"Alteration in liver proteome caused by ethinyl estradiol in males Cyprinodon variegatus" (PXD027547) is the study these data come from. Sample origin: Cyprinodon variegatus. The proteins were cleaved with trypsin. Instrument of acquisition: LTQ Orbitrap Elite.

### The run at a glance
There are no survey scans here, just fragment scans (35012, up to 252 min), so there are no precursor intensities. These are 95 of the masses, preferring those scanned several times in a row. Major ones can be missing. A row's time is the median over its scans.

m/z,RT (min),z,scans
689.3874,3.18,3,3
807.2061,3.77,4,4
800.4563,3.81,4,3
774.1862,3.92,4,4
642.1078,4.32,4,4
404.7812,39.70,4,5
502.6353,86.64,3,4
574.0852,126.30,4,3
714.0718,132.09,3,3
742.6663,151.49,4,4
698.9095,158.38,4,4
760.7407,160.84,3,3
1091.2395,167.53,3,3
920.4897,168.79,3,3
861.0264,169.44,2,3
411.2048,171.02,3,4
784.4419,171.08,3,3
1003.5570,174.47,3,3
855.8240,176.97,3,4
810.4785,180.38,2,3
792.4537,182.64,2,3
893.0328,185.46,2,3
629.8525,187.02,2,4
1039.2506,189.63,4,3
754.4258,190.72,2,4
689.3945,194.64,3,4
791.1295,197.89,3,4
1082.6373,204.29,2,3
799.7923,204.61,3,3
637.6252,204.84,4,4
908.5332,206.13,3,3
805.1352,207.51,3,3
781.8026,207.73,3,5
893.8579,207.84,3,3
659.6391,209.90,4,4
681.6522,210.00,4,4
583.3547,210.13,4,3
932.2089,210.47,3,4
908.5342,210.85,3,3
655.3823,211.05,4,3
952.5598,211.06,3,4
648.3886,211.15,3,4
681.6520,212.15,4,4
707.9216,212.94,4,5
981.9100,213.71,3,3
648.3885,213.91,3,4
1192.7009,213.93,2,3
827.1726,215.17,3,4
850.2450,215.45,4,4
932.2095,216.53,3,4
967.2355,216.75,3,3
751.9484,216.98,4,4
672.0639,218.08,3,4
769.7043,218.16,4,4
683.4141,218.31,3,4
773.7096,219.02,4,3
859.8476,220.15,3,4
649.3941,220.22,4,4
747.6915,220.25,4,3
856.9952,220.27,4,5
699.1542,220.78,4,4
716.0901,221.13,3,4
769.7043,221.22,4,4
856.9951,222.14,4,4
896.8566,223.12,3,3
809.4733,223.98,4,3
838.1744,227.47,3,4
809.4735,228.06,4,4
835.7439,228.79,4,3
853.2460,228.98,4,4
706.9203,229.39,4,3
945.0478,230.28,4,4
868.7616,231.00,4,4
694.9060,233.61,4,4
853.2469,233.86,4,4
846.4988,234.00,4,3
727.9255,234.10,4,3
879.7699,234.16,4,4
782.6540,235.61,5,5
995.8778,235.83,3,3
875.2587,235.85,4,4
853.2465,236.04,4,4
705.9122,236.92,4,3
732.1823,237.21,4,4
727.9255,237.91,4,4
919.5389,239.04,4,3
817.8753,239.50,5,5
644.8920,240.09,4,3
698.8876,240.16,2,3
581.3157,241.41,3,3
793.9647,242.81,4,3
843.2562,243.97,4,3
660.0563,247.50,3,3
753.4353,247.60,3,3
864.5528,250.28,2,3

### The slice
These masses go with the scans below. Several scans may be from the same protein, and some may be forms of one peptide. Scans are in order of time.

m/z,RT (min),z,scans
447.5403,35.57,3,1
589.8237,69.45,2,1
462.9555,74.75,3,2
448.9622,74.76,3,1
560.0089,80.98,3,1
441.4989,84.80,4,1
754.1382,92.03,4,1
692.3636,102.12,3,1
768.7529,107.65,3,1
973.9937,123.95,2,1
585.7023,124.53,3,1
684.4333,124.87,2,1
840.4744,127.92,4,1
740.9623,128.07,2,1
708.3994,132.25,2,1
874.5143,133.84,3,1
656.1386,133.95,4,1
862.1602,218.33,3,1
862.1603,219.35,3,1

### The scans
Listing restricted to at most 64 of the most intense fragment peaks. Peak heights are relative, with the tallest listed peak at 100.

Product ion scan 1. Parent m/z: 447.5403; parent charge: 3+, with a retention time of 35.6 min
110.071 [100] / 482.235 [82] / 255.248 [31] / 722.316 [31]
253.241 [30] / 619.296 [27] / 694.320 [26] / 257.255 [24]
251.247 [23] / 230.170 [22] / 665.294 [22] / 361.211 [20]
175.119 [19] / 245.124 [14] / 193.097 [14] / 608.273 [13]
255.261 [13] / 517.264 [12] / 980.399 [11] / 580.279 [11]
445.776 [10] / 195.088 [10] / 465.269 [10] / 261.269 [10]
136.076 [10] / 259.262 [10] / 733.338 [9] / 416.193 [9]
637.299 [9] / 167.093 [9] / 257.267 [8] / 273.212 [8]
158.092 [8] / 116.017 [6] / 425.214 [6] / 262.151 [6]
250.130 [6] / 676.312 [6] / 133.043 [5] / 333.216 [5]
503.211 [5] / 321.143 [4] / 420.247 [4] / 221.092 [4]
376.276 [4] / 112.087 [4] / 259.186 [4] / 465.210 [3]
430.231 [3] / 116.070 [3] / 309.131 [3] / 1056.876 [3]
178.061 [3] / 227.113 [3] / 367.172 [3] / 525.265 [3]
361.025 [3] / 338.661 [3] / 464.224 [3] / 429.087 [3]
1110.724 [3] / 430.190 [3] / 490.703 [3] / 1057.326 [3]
Proposed peptides:
1. [+229.1629]-MSC[+57.0215]GGHGYSR (99%)
Protein: Acyl-coenzyme A oxidase (A0A3Q2D1G6)
Annotation:
imm H	110.07
imm R-NH3	112.09
imm C(cam)	133.04
imm Y	136.08
y1-NH3	158.09
int. GH-CO	167.09
y1	175.12
int. GY-CO	193.10
int. GH	195.09
int. GY	221.09
whole tag	230.17
y2-NH3	245.12
y2	262.15
int. GGHG	309.13
a1	333.22
y6^2	338.66
b1	361.21
y7^2	367.17
a2	420.25
y3	425.21
b6^2	430.19
b2-H2O	430.23
y4-H2O	464.22
y4-NH3	465.21
y4	482.24
y9^2	490.70
a3	580.28
b3	608.27
y5	619.30
a4	637.30
b4	665.29
y6	676.31
a5	694.32
b5	722.32
y7	733.34
y9	980.40

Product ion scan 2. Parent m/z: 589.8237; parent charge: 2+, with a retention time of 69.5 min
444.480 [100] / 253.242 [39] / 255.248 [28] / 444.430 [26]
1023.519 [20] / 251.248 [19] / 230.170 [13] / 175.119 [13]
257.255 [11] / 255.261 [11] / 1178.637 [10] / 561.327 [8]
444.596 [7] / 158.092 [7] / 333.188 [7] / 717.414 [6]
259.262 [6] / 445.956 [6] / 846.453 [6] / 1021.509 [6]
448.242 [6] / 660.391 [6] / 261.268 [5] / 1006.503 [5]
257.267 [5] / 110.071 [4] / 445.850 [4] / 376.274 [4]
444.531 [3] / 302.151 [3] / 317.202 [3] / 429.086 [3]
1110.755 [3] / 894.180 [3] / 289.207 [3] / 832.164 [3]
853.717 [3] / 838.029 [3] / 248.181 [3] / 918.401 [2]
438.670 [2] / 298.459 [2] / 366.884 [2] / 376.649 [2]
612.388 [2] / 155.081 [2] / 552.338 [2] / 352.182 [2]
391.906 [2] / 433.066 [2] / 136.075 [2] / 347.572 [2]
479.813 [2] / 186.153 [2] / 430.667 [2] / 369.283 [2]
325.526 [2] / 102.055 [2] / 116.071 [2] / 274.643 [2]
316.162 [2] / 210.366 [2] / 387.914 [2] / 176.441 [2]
Proposed peptides:
1. [+229.1629]-SMIVGESAR (90%)
Protein: Acyl-coenzyme A oxidase (A0A3Q2D1G6)
Annotation:
imm E	102.06
y1-NH3	158.09
y1	175.12
whole tag	230.17
a1	289.21
y3-NH3	316.16
b1	317.20
y3	333.19
b2	448.24
b3	561.33
b4	660.39
b5	717.41
b6	846.45
prec	1178.64

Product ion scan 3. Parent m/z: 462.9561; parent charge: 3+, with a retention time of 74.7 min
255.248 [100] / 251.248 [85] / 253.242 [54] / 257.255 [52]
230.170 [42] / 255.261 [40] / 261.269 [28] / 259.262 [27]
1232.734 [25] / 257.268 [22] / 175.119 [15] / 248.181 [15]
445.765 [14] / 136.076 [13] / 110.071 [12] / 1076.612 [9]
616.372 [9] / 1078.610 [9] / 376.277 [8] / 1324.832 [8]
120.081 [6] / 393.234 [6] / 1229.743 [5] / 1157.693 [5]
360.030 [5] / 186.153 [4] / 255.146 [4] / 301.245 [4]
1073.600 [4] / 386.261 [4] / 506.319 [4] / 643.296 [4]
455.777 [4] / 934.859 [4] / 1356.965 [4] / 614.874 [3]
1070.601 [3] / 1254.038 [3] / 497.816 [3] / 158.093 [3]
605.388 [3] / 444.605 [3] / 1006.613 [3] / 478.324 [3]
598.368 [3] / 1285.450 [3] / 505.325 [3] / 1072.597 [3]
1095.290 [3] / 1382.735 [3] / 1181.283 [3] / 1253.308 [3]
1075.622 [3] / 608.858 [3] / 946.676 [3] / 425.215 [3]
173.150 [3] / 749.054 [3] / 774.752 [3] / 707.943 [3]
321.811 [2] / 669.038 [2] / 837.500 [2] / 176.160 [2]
Proposed peptides:
1. [+229.1629]-YLVK[+229.1629]SYR (55%)
Protein: Acyl-coenzyme A oxidase (A0A3Q2D1G6), if the peptide is right
Annotation:
imm Y	136.08
y1-NH3	158.09
y1	175.12
whole tag	230.17
b1	393.23
y3	425.22
a2	478.32
y6^2	497.82
b2	506.32
b3	605.39

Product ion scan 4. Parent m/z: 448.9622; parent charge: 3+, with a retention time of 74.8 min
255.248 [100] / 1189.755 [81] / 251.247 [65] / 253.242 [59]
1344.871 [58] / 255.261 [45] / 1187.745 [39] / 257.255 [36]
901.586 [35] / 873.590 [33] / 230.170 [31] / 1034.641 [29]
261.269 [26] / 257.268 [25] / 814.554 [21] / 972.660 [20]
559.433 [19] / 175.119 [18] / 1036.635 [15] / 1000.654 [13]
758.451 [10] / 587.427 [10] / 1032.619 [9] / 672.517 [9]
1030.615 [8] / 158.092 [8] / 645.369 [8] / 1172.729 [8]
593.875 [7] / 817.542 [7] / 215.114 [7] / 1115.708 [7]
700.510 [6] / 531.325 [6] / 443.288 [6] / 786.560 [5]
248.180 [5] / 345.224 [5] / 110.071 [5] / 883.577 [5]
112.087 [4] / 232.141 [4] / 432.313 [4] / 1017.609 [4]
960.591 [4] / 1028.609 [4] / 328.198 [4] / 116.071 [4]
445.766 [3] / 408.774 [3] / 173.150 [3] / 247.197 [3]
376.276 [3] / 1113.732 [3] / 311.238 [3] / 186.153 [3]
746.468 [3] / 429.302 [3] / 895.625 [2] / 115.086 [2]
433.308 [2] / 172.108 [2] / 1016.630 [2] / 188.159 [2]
Proposed peptides:
1. [+229.1629]-K[+229.1629]LNSVLGR (99%)
Protein: Acyl-coenzyme A oxidase (A0A3Q2D1G6)
Annotation:
imm R-NH3	112.09
y1-NH3	158.09
y1	175.12
y2-NH3	215.11
whole tag	230.17
y2	232.14
y3-NH3	328.20
y3	345.22
prec-NH3^3	443.29
y5	531.33
a1	559.43
b1	587.43
y6	645.37
a2	672.52
b2	700.51
y7	758.45
a3	786.56
b3	814.55
a4	873.59
b4-H2O	883.58
b4	901.59
a5	972.66
b5	1000.65
b6	1113.73
prec	1344.87

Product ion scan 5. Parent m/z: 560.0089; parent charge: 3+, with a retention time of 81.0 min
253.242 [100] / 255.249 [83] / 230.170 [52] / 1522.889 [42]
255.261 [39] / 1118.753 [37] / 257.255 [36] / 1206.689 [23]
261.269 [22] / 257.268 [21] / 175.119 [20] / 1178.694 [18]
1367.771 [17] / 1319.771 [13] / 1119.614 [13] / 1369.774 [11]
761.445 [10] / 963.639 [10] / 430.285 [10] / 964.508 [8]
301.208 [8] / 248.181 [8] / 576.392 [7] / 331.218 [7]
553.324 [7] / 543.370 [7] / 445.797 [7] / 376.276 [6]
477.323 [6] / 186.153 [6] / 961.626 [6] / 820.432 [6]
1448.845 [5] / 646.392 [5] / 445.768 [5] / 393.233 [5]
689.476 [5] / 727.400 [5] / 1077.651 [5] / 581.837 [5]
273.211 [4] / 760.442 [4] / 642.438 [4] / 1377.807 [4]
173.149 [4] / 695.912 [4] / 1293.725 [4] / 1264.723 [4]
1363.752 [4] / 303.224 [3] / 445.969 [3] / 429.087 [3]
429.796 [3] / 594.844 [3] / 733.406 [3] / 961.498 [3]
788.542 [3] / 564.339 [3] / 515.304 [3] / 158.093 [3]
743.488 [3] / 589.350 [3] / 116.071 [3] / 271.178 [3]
Proposed peptides:
1. [+229.1629]-ALSK[+229.1629]SC[+57.0215]TIAIR (90%)
Protein: Acyl-coenzyme A oxidase (A0A3Q2D1G6)
Annotation:
y1-NH3	158.09
y1	175.12
whole tag	230.17
y2-NH3	271.18
a1	273.21
b1	301.21
y8^3	393.23
b4^2	429.80
b6^2	553.32
y8^2	589.35
b7-H2O^2	594.84
b9^2	695.91
y6	733.41
y7	820.43
a7	1178.69
b7	1206.69
y9	1264.72
b8	1319.77
y10	1377.81

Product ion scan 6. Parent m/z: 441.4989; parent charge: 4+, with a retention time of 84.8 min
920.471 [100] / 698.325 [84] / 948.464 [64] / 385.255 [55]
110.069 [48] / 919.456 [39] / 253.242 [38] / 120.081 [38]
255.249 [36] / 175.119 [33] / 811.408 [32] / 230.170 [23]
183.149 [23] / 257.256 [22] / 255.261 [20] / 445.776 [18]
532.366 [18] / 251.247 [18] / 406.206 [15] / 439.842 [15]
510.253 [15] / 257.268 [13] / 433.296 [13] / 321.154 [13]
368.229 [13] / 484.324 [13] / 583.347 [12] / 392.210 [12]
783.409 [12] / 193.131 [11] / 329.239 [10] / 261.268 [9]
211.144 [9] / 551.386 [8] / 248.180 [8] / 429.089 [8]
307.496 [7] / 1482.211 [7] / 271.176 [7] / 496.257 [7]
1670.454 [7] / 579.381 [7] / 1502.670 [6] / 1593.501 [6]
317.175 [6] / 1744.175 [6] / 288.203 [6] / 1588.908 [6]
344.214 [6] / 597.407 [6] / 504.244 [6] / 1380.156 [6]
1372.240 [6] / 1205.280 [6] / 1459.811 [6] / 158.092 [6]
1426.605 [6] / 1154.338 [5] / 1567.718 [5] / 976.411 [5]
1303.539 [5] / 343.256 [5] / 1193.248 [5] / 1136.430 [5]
Proposed peptides:
1. [+229.1629]-NC[+57.0215]HGLHAFIVPIR (99%)
Protein: Acyl-coenzyme A oxidase (A0A3Q2D1G6)
Annotation:
imm H	110.07
imm F	120.08
y1-NH3	158.09
y1	175.12
int. PI-CO	183.15
y3^2	193.13
int. PI	211.14
whole tag	230.17
y2-NH3	271.18
y2	288.20
b3^2	321.15
b1	344.21
y3-NH3	368.23
y3	385.26
b5^2	406.21
y4	484.32
b2	504.24
b7^2	510.25
y5	597.41
b4	698.33
a5	783.41
b5	811.41
a6	920.47
b6	948.46

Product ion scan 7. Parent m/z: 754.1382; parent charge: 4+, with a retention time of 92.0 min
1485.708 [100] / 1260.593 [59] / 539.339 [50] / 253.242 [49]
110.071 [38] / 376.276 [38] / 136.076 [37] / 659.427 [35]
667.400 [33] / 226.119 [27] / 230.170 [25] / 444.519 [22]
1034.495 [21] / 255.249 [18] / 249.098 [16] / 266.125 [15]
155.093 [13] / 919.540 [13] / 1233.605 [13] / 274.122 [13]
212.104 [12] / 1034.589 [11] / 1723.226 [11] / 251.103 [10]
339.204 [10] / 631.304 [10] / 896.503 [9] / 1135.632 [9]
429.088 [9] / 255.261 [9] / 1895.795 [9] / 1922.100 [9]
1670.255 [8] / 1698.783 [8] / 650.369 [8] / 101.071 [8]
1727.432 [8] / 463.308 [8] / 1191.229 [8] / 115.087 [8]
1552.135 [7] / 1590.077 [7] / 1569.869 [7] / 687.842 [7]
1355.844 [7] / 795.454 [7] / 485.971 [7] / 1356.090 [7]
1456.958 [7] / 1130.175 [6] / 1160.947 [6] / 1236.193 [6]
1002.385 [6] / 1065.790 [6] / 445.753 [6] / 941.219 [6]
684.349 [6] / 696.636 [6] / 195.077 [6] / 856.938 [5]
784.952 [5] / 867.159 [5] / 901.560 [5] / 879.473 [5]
Proposed peptides:
1. HQSEIRPGEPEPQILDYQTQQYK[+229.1629] (90%)
Protein: Acyl-coenzyme A oxidase (A0A3Q2D1G6)
Annotation:
imm Q	101.07
imm H	110.07
imm Y	136.08
int. PQ	226.12
whole tag	230.17
b2-NH3	249.10
b2	266.13
int. PQI	339.20
y1	376.28
y2	539.34
y3-NH3	650.37
y3	667.40
y4	795.45
y5-NH3	879.47
y5	896.50
b9	1034.50
b11	1260.59
b13	1485.71

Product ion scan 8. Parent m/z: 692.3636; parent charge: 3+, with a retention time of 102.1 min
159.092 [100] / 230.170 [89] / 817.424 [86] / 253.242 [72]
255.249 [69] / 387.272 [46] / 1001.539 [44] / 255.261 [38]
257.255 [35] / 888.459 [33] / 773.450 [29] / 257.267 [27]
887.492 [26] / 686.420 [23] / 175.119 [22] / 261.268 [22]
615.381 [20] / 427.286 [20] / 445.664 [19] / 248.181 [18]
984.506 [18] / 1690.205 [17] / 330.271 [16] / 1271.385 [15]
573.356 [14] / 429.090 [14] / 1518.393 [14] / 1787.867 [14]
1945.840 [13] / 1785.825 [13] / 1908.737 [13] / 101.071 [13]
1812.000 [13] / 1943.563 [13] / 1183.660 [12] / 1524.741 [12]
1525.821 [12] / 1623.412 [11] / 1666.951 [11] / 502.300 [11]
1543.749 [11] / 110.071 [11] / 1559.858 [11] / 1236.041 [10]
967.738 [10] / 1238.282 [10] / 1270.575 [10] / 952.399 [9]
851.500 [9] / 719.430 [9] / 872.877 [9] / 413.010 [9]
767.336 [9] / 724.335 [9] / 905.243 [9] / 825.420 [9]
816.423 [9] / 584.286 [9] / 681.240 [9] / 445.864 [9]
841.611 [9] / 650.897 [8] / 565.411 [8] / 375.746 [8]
Proposed peptides:
1. K[+229.1629]SQEDAWNNSAIDLVR (95%)
Protein: Acyl-coenzyme A oxidase (A0A3Q2D1G6)
Annotation:
imm Q	101.07
imm W	159.09
y1	175.12
whole tag	230.17
a1	330.27
y3	387.27
b2-H2O	427.29
y4	502.30
b3	573.36
y5	615.38
y6	686.42
y7	773.45
b5	817.42
y8	887.49
b6	888.46
y9-NH3	984.51
y9	1001.54

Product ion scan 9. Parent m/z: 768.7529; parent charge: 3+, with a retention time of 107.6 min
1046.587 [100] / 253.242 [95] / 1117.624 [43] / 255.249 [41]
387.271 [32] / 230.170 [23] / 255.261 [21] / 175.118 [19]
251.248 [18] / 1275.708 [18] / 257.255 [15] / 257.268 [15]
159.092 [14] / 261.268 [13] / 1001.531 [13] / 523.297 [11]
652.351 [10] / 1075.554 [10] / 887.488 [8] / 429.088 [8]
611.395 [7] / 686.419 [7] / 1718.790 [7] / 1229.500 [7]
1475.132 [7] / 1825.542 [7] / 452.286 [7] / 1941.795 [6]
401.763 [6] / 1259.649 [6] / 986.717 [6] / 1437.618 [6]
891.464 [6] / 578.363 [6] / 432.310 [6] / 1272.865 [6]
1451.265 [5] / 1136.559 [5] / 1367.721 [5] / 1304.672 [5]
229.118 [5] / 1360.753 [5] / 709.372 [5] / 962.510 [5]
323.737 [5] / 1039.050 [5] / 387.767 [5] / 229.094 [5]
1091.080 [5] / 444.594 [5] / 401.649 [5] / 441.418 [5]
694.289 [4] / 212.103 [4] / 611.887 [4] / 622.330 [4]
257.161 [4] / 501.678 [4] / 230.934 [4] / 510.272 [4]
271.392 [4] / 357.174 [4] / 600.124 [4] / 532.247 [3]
Against scan 8, the neutral mass is about 229.17 Da heavier. Recurring here: scan 8's y1, y3, y6, y8 and y9. Shifted by that mass: that scan's b5 to 1046.59, b6 to 1117.62.
Proposed peptides:
1. [+229.1629]-K[+229.1629]SQEDAWNNSAIDLVR (99%)
Protein: Acyl-coenzyme A oxidase (A0A3Q2D1G6)
Annotation:
imm W	159.09
y1	175.12
whole tag	230.17
y2-NH3	257.16
y3	387.27
b3^2	401.76
b7^2	652.35
y6	686.42
b8^2	709.37
y8	887.49
y9	1001.53
b5	1046.59
b6	1117.62

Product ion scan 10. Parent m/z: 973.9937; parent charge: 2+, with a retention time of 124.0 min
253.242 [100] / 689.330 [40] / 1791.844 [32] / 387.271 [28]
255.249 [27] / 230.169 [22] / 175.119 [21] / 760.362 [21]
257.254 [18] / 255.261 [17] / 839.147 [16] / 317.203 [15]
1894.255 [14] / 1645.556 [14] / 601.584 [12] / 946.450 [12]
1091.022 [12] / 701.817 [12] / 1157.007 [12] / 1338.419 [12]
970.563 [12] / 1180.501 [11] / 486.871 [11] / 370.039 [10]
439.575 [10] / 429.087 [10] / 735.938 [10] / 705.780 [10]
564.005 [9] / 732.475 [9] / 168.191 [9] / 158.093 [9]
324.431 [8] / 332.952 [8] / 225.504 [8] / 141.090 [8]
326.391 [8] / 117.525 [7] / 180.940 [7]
Against scan 8, this peptide measures about 128.10 Da lighter. Recurring here: that scan's y1 and y3. Shifted by that mass: scan 8's b5 to 689.33 (b4 here), b6 to 760.36 (b5 here).
Proposed peptides:
1. [+229.1629]-SQEDAWNNSAIDLVR (90%)
Protein: Acyl-coenzyme A oxidase (A0A3Q2D1G6)
Annotation:
y1-NH3	158.09
y1	175.12
whole tag	230.17
b1	317.20
y3	387.27
b4	689.33
b5	760.36
b6	946.45

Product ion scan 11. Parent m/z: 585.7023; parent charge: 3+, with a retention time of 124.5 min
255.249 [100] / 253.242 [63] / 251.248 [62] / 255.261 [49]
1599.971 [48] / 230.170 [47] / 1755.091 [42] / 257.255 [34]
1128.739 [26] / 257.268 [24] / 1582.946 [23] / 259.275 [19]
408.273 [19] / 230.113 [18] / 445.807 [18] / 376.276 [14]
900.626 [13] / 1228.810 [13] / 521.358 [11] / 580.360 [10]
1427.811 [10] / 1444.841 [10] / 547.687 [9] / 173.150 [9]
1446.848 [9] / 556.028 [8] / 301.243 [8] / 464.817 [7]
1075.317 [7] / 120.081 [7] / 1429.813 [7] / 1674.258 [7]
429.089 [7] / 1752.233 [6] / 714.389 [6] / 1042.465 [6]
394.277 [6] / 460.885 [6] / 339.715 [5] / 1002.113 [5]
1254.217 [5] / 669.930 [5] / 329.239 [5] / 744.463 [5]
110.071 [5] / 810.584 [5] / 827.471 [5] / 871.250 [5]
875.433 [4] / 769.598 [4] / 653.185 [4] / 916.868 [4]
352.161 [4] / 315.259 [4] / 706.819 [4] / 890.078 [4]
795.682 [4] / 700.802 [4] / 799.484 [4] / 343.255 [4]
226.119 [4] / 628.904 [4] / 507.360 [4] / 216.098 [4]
Proposed peptides:
1. [+229.1629]-VK[+229.1629]ELLSQLRPN (85%)
Protein: Acyl-coenzyme A oxidase (A0A3Q2D1G6)
Annotation:
y2	230.11
whole tag	230.17
a1	301.24
b1	329.24
b3^2	408.27
b4^2	464.82
b5^2	521.36
b7^2	628.90
y6	714.39
y7	827.47
b6	1128.74
prec	1755.09

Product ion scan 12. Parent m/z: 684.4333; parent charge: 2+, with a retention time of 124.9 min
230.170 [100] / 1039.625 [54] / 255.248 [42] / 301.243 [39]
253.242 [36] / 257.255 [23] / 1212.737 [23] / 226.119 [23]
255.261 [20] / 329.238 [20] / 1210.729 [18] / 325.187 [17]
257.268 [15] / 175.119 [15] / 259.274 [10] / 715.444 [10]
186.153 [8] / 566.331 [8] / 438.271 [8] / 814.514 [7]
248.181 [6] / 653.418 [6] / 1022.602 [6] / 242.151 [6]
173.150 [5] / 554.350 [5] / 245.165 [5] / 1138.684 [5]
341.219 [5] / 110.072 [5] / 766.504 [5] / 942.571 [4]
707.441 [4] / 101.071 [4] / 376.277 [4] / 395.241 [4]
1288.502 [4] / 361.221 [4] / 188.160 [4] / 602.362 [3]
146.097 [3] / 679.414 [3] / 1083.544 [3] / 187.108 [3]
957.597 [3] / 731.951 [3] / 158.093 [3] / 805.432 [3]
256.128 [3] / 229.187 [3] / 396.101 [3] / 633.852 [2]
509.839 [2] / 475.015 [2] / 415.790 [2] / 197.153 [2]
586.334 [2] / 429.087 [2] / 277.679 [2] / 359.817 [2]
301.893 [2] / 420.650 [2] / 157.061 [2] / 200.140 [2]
Proposed peptides:
1. [+229.1629]-VPQVLQISVR (99%)
Protein: Acyl-coenzyme A oxidase (A0A3Q2D1G6)
Annotation:
imm Q	101.07
y1-NH3	158.09
y1	175.12
whole tag	230.17
a1	301.24
int. PQV	325.19
b1	329.24
int. QVL	341.22
y3	361.22
int. PQVL	438.27
b3	554.35
int. PQVLQ	566.33
y5	602.36
b4	653.42
int. PQVLQI	679.41
y6	715.44
b5	766.50
y7	814.51
y8	942.57
y9-NH3	1022.60
y9	1039.63

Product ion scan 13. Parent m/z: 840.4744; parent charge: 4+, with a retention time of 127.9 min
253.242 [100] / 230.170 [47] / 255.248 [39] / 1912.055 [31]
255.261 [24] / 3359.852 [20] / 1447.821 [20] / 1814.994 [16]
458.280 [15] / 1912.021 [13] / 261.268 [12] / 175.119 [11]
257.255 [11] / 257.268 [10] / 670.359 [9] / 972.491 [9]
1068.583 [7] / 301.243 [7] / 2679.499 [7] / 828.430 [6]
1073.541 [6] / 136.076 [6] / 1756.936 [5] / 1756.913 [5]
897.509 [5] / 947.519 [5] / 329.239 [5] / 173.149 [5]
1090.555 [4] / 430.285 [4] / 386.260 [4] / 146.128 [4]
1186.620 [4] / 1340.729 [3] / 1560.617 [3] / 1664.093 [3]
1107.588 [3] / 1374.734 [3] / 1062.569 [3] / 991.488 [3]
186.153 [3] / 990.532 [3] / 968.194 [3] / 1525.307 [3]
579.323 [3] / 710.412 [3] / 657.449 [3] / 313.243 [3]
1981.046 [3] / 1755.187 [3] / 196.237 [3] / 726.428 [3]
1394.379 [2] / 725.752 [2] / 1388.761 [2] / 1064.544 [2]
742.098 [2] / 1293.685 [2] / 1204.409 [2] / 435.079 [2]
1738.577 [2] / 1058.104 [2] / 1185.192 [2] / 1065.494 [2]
Proposed peptides:
1. [+229.1629]-VEPDGTYVK[+229.1629]PPSSK[+229.1629]LTYGTMVFVR (99%)
Protein: Acyl-coenzyme A oxidase (A0A3Q2D1G6)
Annotation:
imm Y	136.08
y1	175.12
whole tag	230.17
a1	301.24
b1	329.24
a2	430.29
b2	458.28
b4	670.36
int. PPSSK[+229.1629]	726.43
b6	828.43
y15-H2O^2	947.52
y8	972.49
b7	991.49
a8	1062.57
y9	1073.54
b8	1090.56
b16-H2O^2	1185.19
y10	1186.62
b9	1447.82
y14	1814.99
y15	1912.06

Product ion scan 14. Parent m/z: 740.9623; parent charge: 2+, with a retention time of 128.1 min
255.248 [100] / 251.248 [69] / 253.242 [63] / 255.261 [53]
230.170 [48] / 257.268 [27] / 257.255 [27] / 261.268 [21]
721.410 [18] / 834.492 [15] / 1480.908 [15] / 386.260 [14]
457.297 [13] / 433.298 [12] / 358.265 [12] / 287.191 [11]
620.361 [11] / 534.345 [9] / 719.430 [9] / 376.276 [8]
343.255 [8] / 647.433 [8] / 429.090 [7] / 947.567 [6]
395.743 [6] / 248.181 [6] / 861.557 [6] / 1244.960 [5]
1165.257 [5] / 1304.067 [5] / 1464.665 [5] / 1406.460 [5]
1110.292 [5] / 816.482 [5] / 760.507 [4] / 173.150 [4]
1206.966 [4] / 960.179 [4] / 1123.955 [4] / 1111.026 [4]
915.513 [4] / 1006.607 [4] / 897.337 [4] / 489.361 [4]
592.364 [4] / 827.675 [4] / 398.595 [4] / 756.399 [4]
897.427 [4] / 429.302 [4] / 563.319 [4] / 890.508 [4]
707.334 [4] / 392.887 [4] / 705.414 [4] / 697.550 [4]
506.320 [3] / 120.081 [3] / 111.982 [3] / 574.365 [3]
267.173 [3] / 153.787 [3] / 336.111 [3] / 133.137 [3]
Proposed peptides:
1. [+229.1629]-GVAYTLLTGK[+229.1629] (99%)
Protein: ATP-dependent RNA helicase DDX42 (A0A3Q2CUK1)
Annotation:
whole tag	230.17
b1	287.19
a2	358.27
y1	376.28
b2	386.26
a3	429.30
y2	433.30
b3	457.30
y3	534.35
a4	592.36
b4	620.36
y4	647.43
b5	721.41
y5	760.51
b6-H2O	816.48
b6	834.49
y6	861.56
b7	947.57
y7-H2O	1006.61
prec	1480.91

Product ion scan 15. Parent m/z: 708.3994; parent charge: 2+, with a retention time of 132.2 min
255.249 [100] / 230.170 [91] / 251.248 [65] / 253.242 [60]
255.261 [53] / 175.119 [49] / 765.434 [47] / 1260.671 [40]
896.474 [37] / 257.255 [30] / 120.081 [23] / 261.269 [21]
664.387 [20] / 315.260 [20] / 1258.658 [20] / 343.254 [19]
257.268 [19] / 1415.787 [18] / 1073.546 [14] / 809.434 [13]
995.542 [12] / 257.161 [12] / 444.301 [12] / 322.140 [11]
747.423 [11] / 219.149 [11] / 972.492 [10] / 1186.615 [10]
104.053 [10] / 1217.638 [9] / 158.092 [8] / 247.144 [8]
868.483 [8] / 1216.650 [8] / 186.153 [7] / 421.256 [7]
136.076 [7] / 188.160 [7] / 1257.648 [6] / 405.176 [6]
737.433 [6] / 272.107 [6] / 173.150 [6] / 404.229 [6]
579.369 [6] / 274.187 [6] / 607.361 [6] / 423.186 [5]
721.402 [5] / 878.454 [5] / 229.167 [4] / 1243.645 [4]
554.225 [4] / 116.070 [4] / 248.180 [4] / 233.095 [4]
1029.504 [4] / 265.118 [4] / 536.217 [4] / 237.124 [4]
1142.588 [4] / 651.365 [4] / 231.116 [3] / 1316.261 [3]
Against scan 13, the neutral mass is about 1943.08 Da lighter. Shared peaks include scan 13's y1, y8 and y9.
Proposed peptides:
1. [+229.1629]-LTYGTMVFVR (99%)
Protein: Acyl-coenzyme A oxidase (A0A3Q2D1G6)
Annotation:
imm M	104.05
imm F	120.08
imm Y	136.08
y1-NH3	158.09
y1	175.12
whole tag	230.17
y2-NH3	257.16
y2	274.19
a1	315.26
int. TYG	322.14
b1	343.25
y3-NH3	404.23
y3	421.26
int. TYGT	423.19
b2	444.30
a3	579.37
b3	607.36
y5	651.37
b4	664.39
b5-H2O	747.42
b5	765.43
y7	809.43
a6	868.48
b6	896.47
y8	972.49
b7	995.54
y9	1073.55
prec	1415.79

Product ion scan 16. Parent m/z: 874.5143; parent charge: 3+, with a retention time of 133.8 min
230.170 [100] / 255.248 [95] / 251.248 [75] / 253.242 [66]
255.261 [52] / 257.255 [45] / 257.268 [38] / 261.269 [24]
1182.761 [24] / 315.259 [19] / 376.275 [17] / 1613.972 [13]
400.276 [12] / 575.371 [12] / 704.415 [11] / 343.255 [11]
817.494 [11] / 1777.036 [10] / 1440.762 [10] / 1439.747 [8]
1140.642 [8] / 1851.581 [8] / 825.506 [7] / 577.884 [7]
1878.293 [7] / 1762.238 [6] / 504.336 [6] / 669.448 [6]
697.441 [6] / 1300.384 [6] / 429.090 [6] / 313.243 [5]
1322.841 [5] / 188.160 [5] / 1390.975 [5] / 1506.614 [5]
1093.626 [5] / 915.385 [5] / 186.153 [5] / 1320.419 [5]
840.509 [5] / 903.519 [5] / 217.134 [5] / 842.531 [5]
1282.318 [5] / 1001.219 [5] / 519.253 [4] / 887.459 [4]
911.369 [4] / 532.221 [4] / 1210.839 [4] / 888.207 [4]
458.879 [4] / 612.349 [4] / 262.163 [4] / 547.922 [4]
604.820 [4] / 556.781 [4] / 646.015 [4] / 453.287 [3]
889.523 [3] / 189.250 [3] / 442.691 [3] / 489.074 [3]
Proposed peptides:
1. [+229.1629]-IGPSLQK[+229.1629]PFSQYLEAQK[+229.1629] (99%)
Protein: Vacuole membrane protein 1 (A0A3Q2CZY9)
Annotation:
whole tag	230.17
a1	315.26
b1	343.26
y1	376.28
b2	400.28
y2	504.34
y3	575.37
a5	669.45
b5	697.44
y4	704.42
y5	817.49
b6	825.51
b7	1182.76

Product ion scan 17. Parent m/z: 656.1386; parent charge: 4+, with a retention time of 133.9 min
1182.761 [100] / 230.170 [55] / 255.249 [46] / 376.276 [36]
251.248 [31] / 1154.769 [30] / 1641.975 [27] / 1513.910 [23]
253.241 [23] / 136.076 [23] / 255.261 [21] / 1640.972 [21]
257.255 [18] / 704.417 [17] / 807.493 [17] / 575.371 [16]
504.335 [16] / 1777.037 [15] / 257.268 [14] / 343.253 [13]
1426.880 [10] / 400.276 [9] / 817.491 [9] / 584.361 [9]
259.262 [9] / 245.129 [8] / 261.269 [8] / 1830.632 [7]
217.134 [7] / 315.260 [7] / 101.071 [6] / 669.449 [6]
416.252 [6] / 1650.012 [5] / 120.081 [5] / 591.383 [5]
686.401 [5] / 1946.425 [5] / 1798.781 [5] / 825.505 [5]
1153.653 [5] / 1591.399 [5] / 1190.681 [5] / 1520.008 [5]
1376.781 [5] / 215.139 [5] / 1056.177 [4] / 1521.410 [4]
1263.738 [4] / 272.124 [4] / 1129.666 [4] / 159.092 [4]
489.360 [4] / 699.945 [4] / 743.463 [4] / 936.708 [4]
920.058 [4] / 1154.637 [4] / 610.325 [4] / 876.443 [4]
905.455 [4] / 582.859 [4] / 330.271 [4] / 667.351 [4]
Same neutral mass as scan 16, in a different charge state and at about the same time. The peaks in common include scan 16's b2, b6, b7, y1, y2, y3, y4 and y5.
Proposed peptides:
1. [+229.1629]-IGPSLQK[+229.1629]PFSQYLEAQK[+229.1629] (99%)
Protein: Vacuole membrane protein 1 (A0A3Q2CZY9)
Annotation:
imm Q	101.07
imm F	120.08
imm Y	136.08
int. PF-CO	217.13
whole tag	230.17
int. PF	245.13
a1	315.26
b1	343.25
y1	376.28
b2	400.28
y2	504.34
y3	575.37
b4	584.36
y4-H2O	686.40
y4	704.42
b6-H2O	807.49
y5	817.49
b6	825.51
a7	1154.77
b7	1182.76
b9	1426.88
b10	1513.91
b11	1641.98

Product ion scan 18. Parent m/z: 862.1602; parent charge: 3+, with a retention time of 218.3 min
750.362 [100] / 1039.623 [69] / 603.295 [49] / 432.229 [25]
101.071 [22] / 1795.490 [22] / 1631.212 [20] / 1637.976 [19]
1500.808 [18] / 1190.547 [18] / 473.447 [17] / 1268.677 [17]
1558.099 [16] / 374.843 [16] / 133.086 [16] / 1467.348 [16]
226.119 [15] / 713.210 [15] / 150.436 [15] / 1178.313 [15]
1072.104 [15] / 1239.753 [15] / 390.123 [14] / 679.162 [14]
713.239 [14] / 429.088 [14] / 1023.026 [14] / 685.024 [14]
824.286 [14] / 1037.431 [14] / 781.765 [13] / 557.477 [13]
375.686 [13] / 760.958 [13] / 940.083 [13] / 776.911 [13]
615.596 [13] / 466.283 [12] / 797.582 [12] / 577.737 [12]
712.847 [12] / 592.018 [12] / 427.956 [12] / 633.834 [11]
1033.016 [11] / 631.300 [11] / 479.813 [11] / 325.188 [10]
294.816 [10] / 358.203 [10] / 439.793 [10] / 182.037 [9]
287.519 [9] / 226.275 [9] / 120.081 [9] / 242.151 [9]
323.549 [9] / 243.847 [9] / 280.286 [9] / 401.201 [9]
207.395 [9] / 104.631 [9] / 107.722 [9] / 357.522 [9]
Proposed peptides:
1. [+229.1629]-NSGDFLQAALLSVPQVLQISVR (60%)
Protein: Acyl-coenzyme A oxidase (A0A3Q2D1G6), if the peptide is right
Annotation:
imm Q	101.07
imm F	120.08
int. VPQ	325.19
b4	603.30
b5	750.36
y9	1039.62

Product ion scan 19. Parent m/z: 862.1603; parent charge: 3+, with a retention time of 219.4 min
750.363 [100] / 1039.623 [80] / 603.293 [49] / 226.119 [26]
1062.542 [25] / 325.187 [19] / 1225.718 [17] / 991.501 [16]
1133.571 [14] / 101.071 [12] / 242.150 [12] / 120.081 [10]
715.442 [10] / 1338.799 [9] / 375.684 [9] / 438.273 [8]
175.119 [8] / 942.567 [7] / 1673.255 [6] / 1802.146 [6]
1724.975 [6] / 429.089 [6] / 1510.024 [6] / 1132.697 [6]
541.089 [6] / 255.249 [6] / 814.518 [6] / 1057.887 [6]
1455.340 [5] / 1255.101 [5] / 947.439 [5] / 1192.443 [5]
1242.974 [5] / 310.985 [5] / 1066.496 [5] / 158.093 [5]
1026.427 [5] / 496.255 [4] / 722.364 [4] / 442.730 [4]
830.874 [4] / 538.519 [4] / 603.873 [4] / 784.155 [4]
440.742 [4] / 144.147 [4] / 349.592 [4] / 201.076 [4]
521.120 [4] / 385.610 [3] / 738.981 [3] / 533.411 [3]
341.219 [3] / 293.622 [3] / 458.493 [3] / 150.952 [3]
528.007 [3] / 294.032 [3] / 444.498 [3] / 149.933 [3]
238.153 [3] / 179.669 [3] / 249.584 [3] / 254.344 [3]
Against scan 12, this peptide measures about 1216.61 Da heavier. Shared peaks include scan 12's y1, y6, y7, y8 and y9.
Proposed peptides:
1. [+229.1629]-NSGDFLQAALLSVPQVLQISVR (99%)
Protein: Acyl-coenzyme A oxidase (A0A3Q2D1G6)
Annotation:
imm Q	101.07
imm F	120.08
y1-NH3	158.09
y1	175.12
int. PQ	226.12
int. LQ	242.15
int. VPQ	325.19
int. QVL	341.22
int. PQVL	438.27
b4	603.29
y6	715.44
a5	722.36
b5	750.36
y7	814.52
y8	942.57
b7	991.50
y9	1039.62
b8	1062.54
b9	1133.57
y11	1225.72
y12	1338.80

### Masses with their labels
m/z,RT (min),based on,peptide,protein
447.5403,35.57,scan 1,[+229.1629]-MSC[+57.0215]GGHGYSR,Acyl-coenzyme A oxidase (A0A3Q2D1G6)
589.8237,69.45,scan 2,[+229.1629]-SMIVGESAR,Acyl-coenzyme A oxidase (A0A3Q2D1G6)
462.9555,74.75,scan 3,[+229.1629]-YLVK[+229.1629]SYR (uncertain),"Acyl-coenzyme A oxidase (A0A3Q2D1G6), if the peptide is right"
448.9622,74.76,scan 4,[+229.1629]-K[+229.1629]LNSVLGR,Acyl-coenzyme A oxidase (A0A3Q2D1G6)
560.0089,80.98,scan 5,[+229.1629]-ALSK[+229.1629]SC[+57.0215]TIAIR,Acyl-coenzyme A oxidase (A0A3Q2D1G6)
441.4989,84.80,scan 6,[+229.1629]-NC[+57.0215]HGLHAFIVPIR,Acyl-coenzyme A oxidase (A0A3Q2D1G6)
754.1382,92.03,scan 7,HQSEIRPGEPEPQILDYQTQQYK[+229.1629],Acyl-coenzyme A oxidase (A0A3Q2D1G6)
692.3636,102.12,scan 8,K[+229.1629]SQEDAWNNSAIDLVR,Acyl-coenzyme A oxidase (A0A3Q2D1G6)
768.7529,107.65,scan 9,[+229.1629]-K[+229.1629]SQEDAWNNSAIDLVR,Acyl-coenzyme A oxidase (A0A3Q2D1G6)
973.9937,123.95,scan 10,[+229.1629]-SQEDAWNNSAIDLVR,Acyl-coenzyme A oxidase (A0A3Q2D1G6)
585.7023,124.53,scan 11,[+229.1629]-VK[+229.1629]ELLSQLRPN,Acyl-coenzyme A oxidase (A0A3Q2D1G6)
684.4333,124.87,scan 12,[+229.1629]-VPQVLQISVR,Acyl-coenzyme A oxidase (A0A3Q2D1G6)
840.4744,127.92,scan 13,[+229.1629]-VEPDGTYVK[+229.1629]PPSSK[+229.1629]LTYGTMVFVR,Acyl-coenzyme A oxidase (A0A3Q2D1G6)
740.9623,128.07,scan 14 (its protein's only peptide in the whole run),[+229.1629]-GVAYTLLTGK[+229.1629],ATP-dependent RNA helicase DDX42 (A0A3Q2CUK1) (rests on one peptide)
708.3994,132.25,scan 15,[+229.1629]-LTYGTMVFVR,Acyl-coenzyme A oxidase (A0A3Q2D1G6)
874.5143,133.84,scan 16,[+229.1629]-IGPSLQK[+229.1629]PFSQYLEAQK[+229.1629],Vacuole membrane protein 1 (A0A3Q2CZY9)
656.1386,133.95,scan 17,[+229.1629]-IGPSLQK[+229.1629]PFSQYLEAQK[+229.1629],Vacuole membrane protein 1 (A0A3Q2CZY9)
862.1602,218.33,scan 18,[+229.1629]-NSGDFLQAALLSVPQVLQISVR (uncertain),"Acyl-coenzyme A oxidase (A0A3Q2D1G6), if the peptide is right"
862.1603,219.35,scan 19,[+229.1629]-NSGDFLQAALLSVPQVLQISVR,Acyl-coenzyme A oxidase (A0A3Q2D1G6)

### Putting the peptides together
- Scans 1, 2, 4, 5, 6, 7, 8, 9, 10, 11, 12, 13, 15 and 19: 13 peptides of Acyl-coenzyme A oxidase (A0A3Q2D1G6). These scans cover residues 198-210, 259-302, 308-330, 394-403, 510-525, 570-602 and 616-623 of its 661 residues. Scans 3 and 18 may belong here too.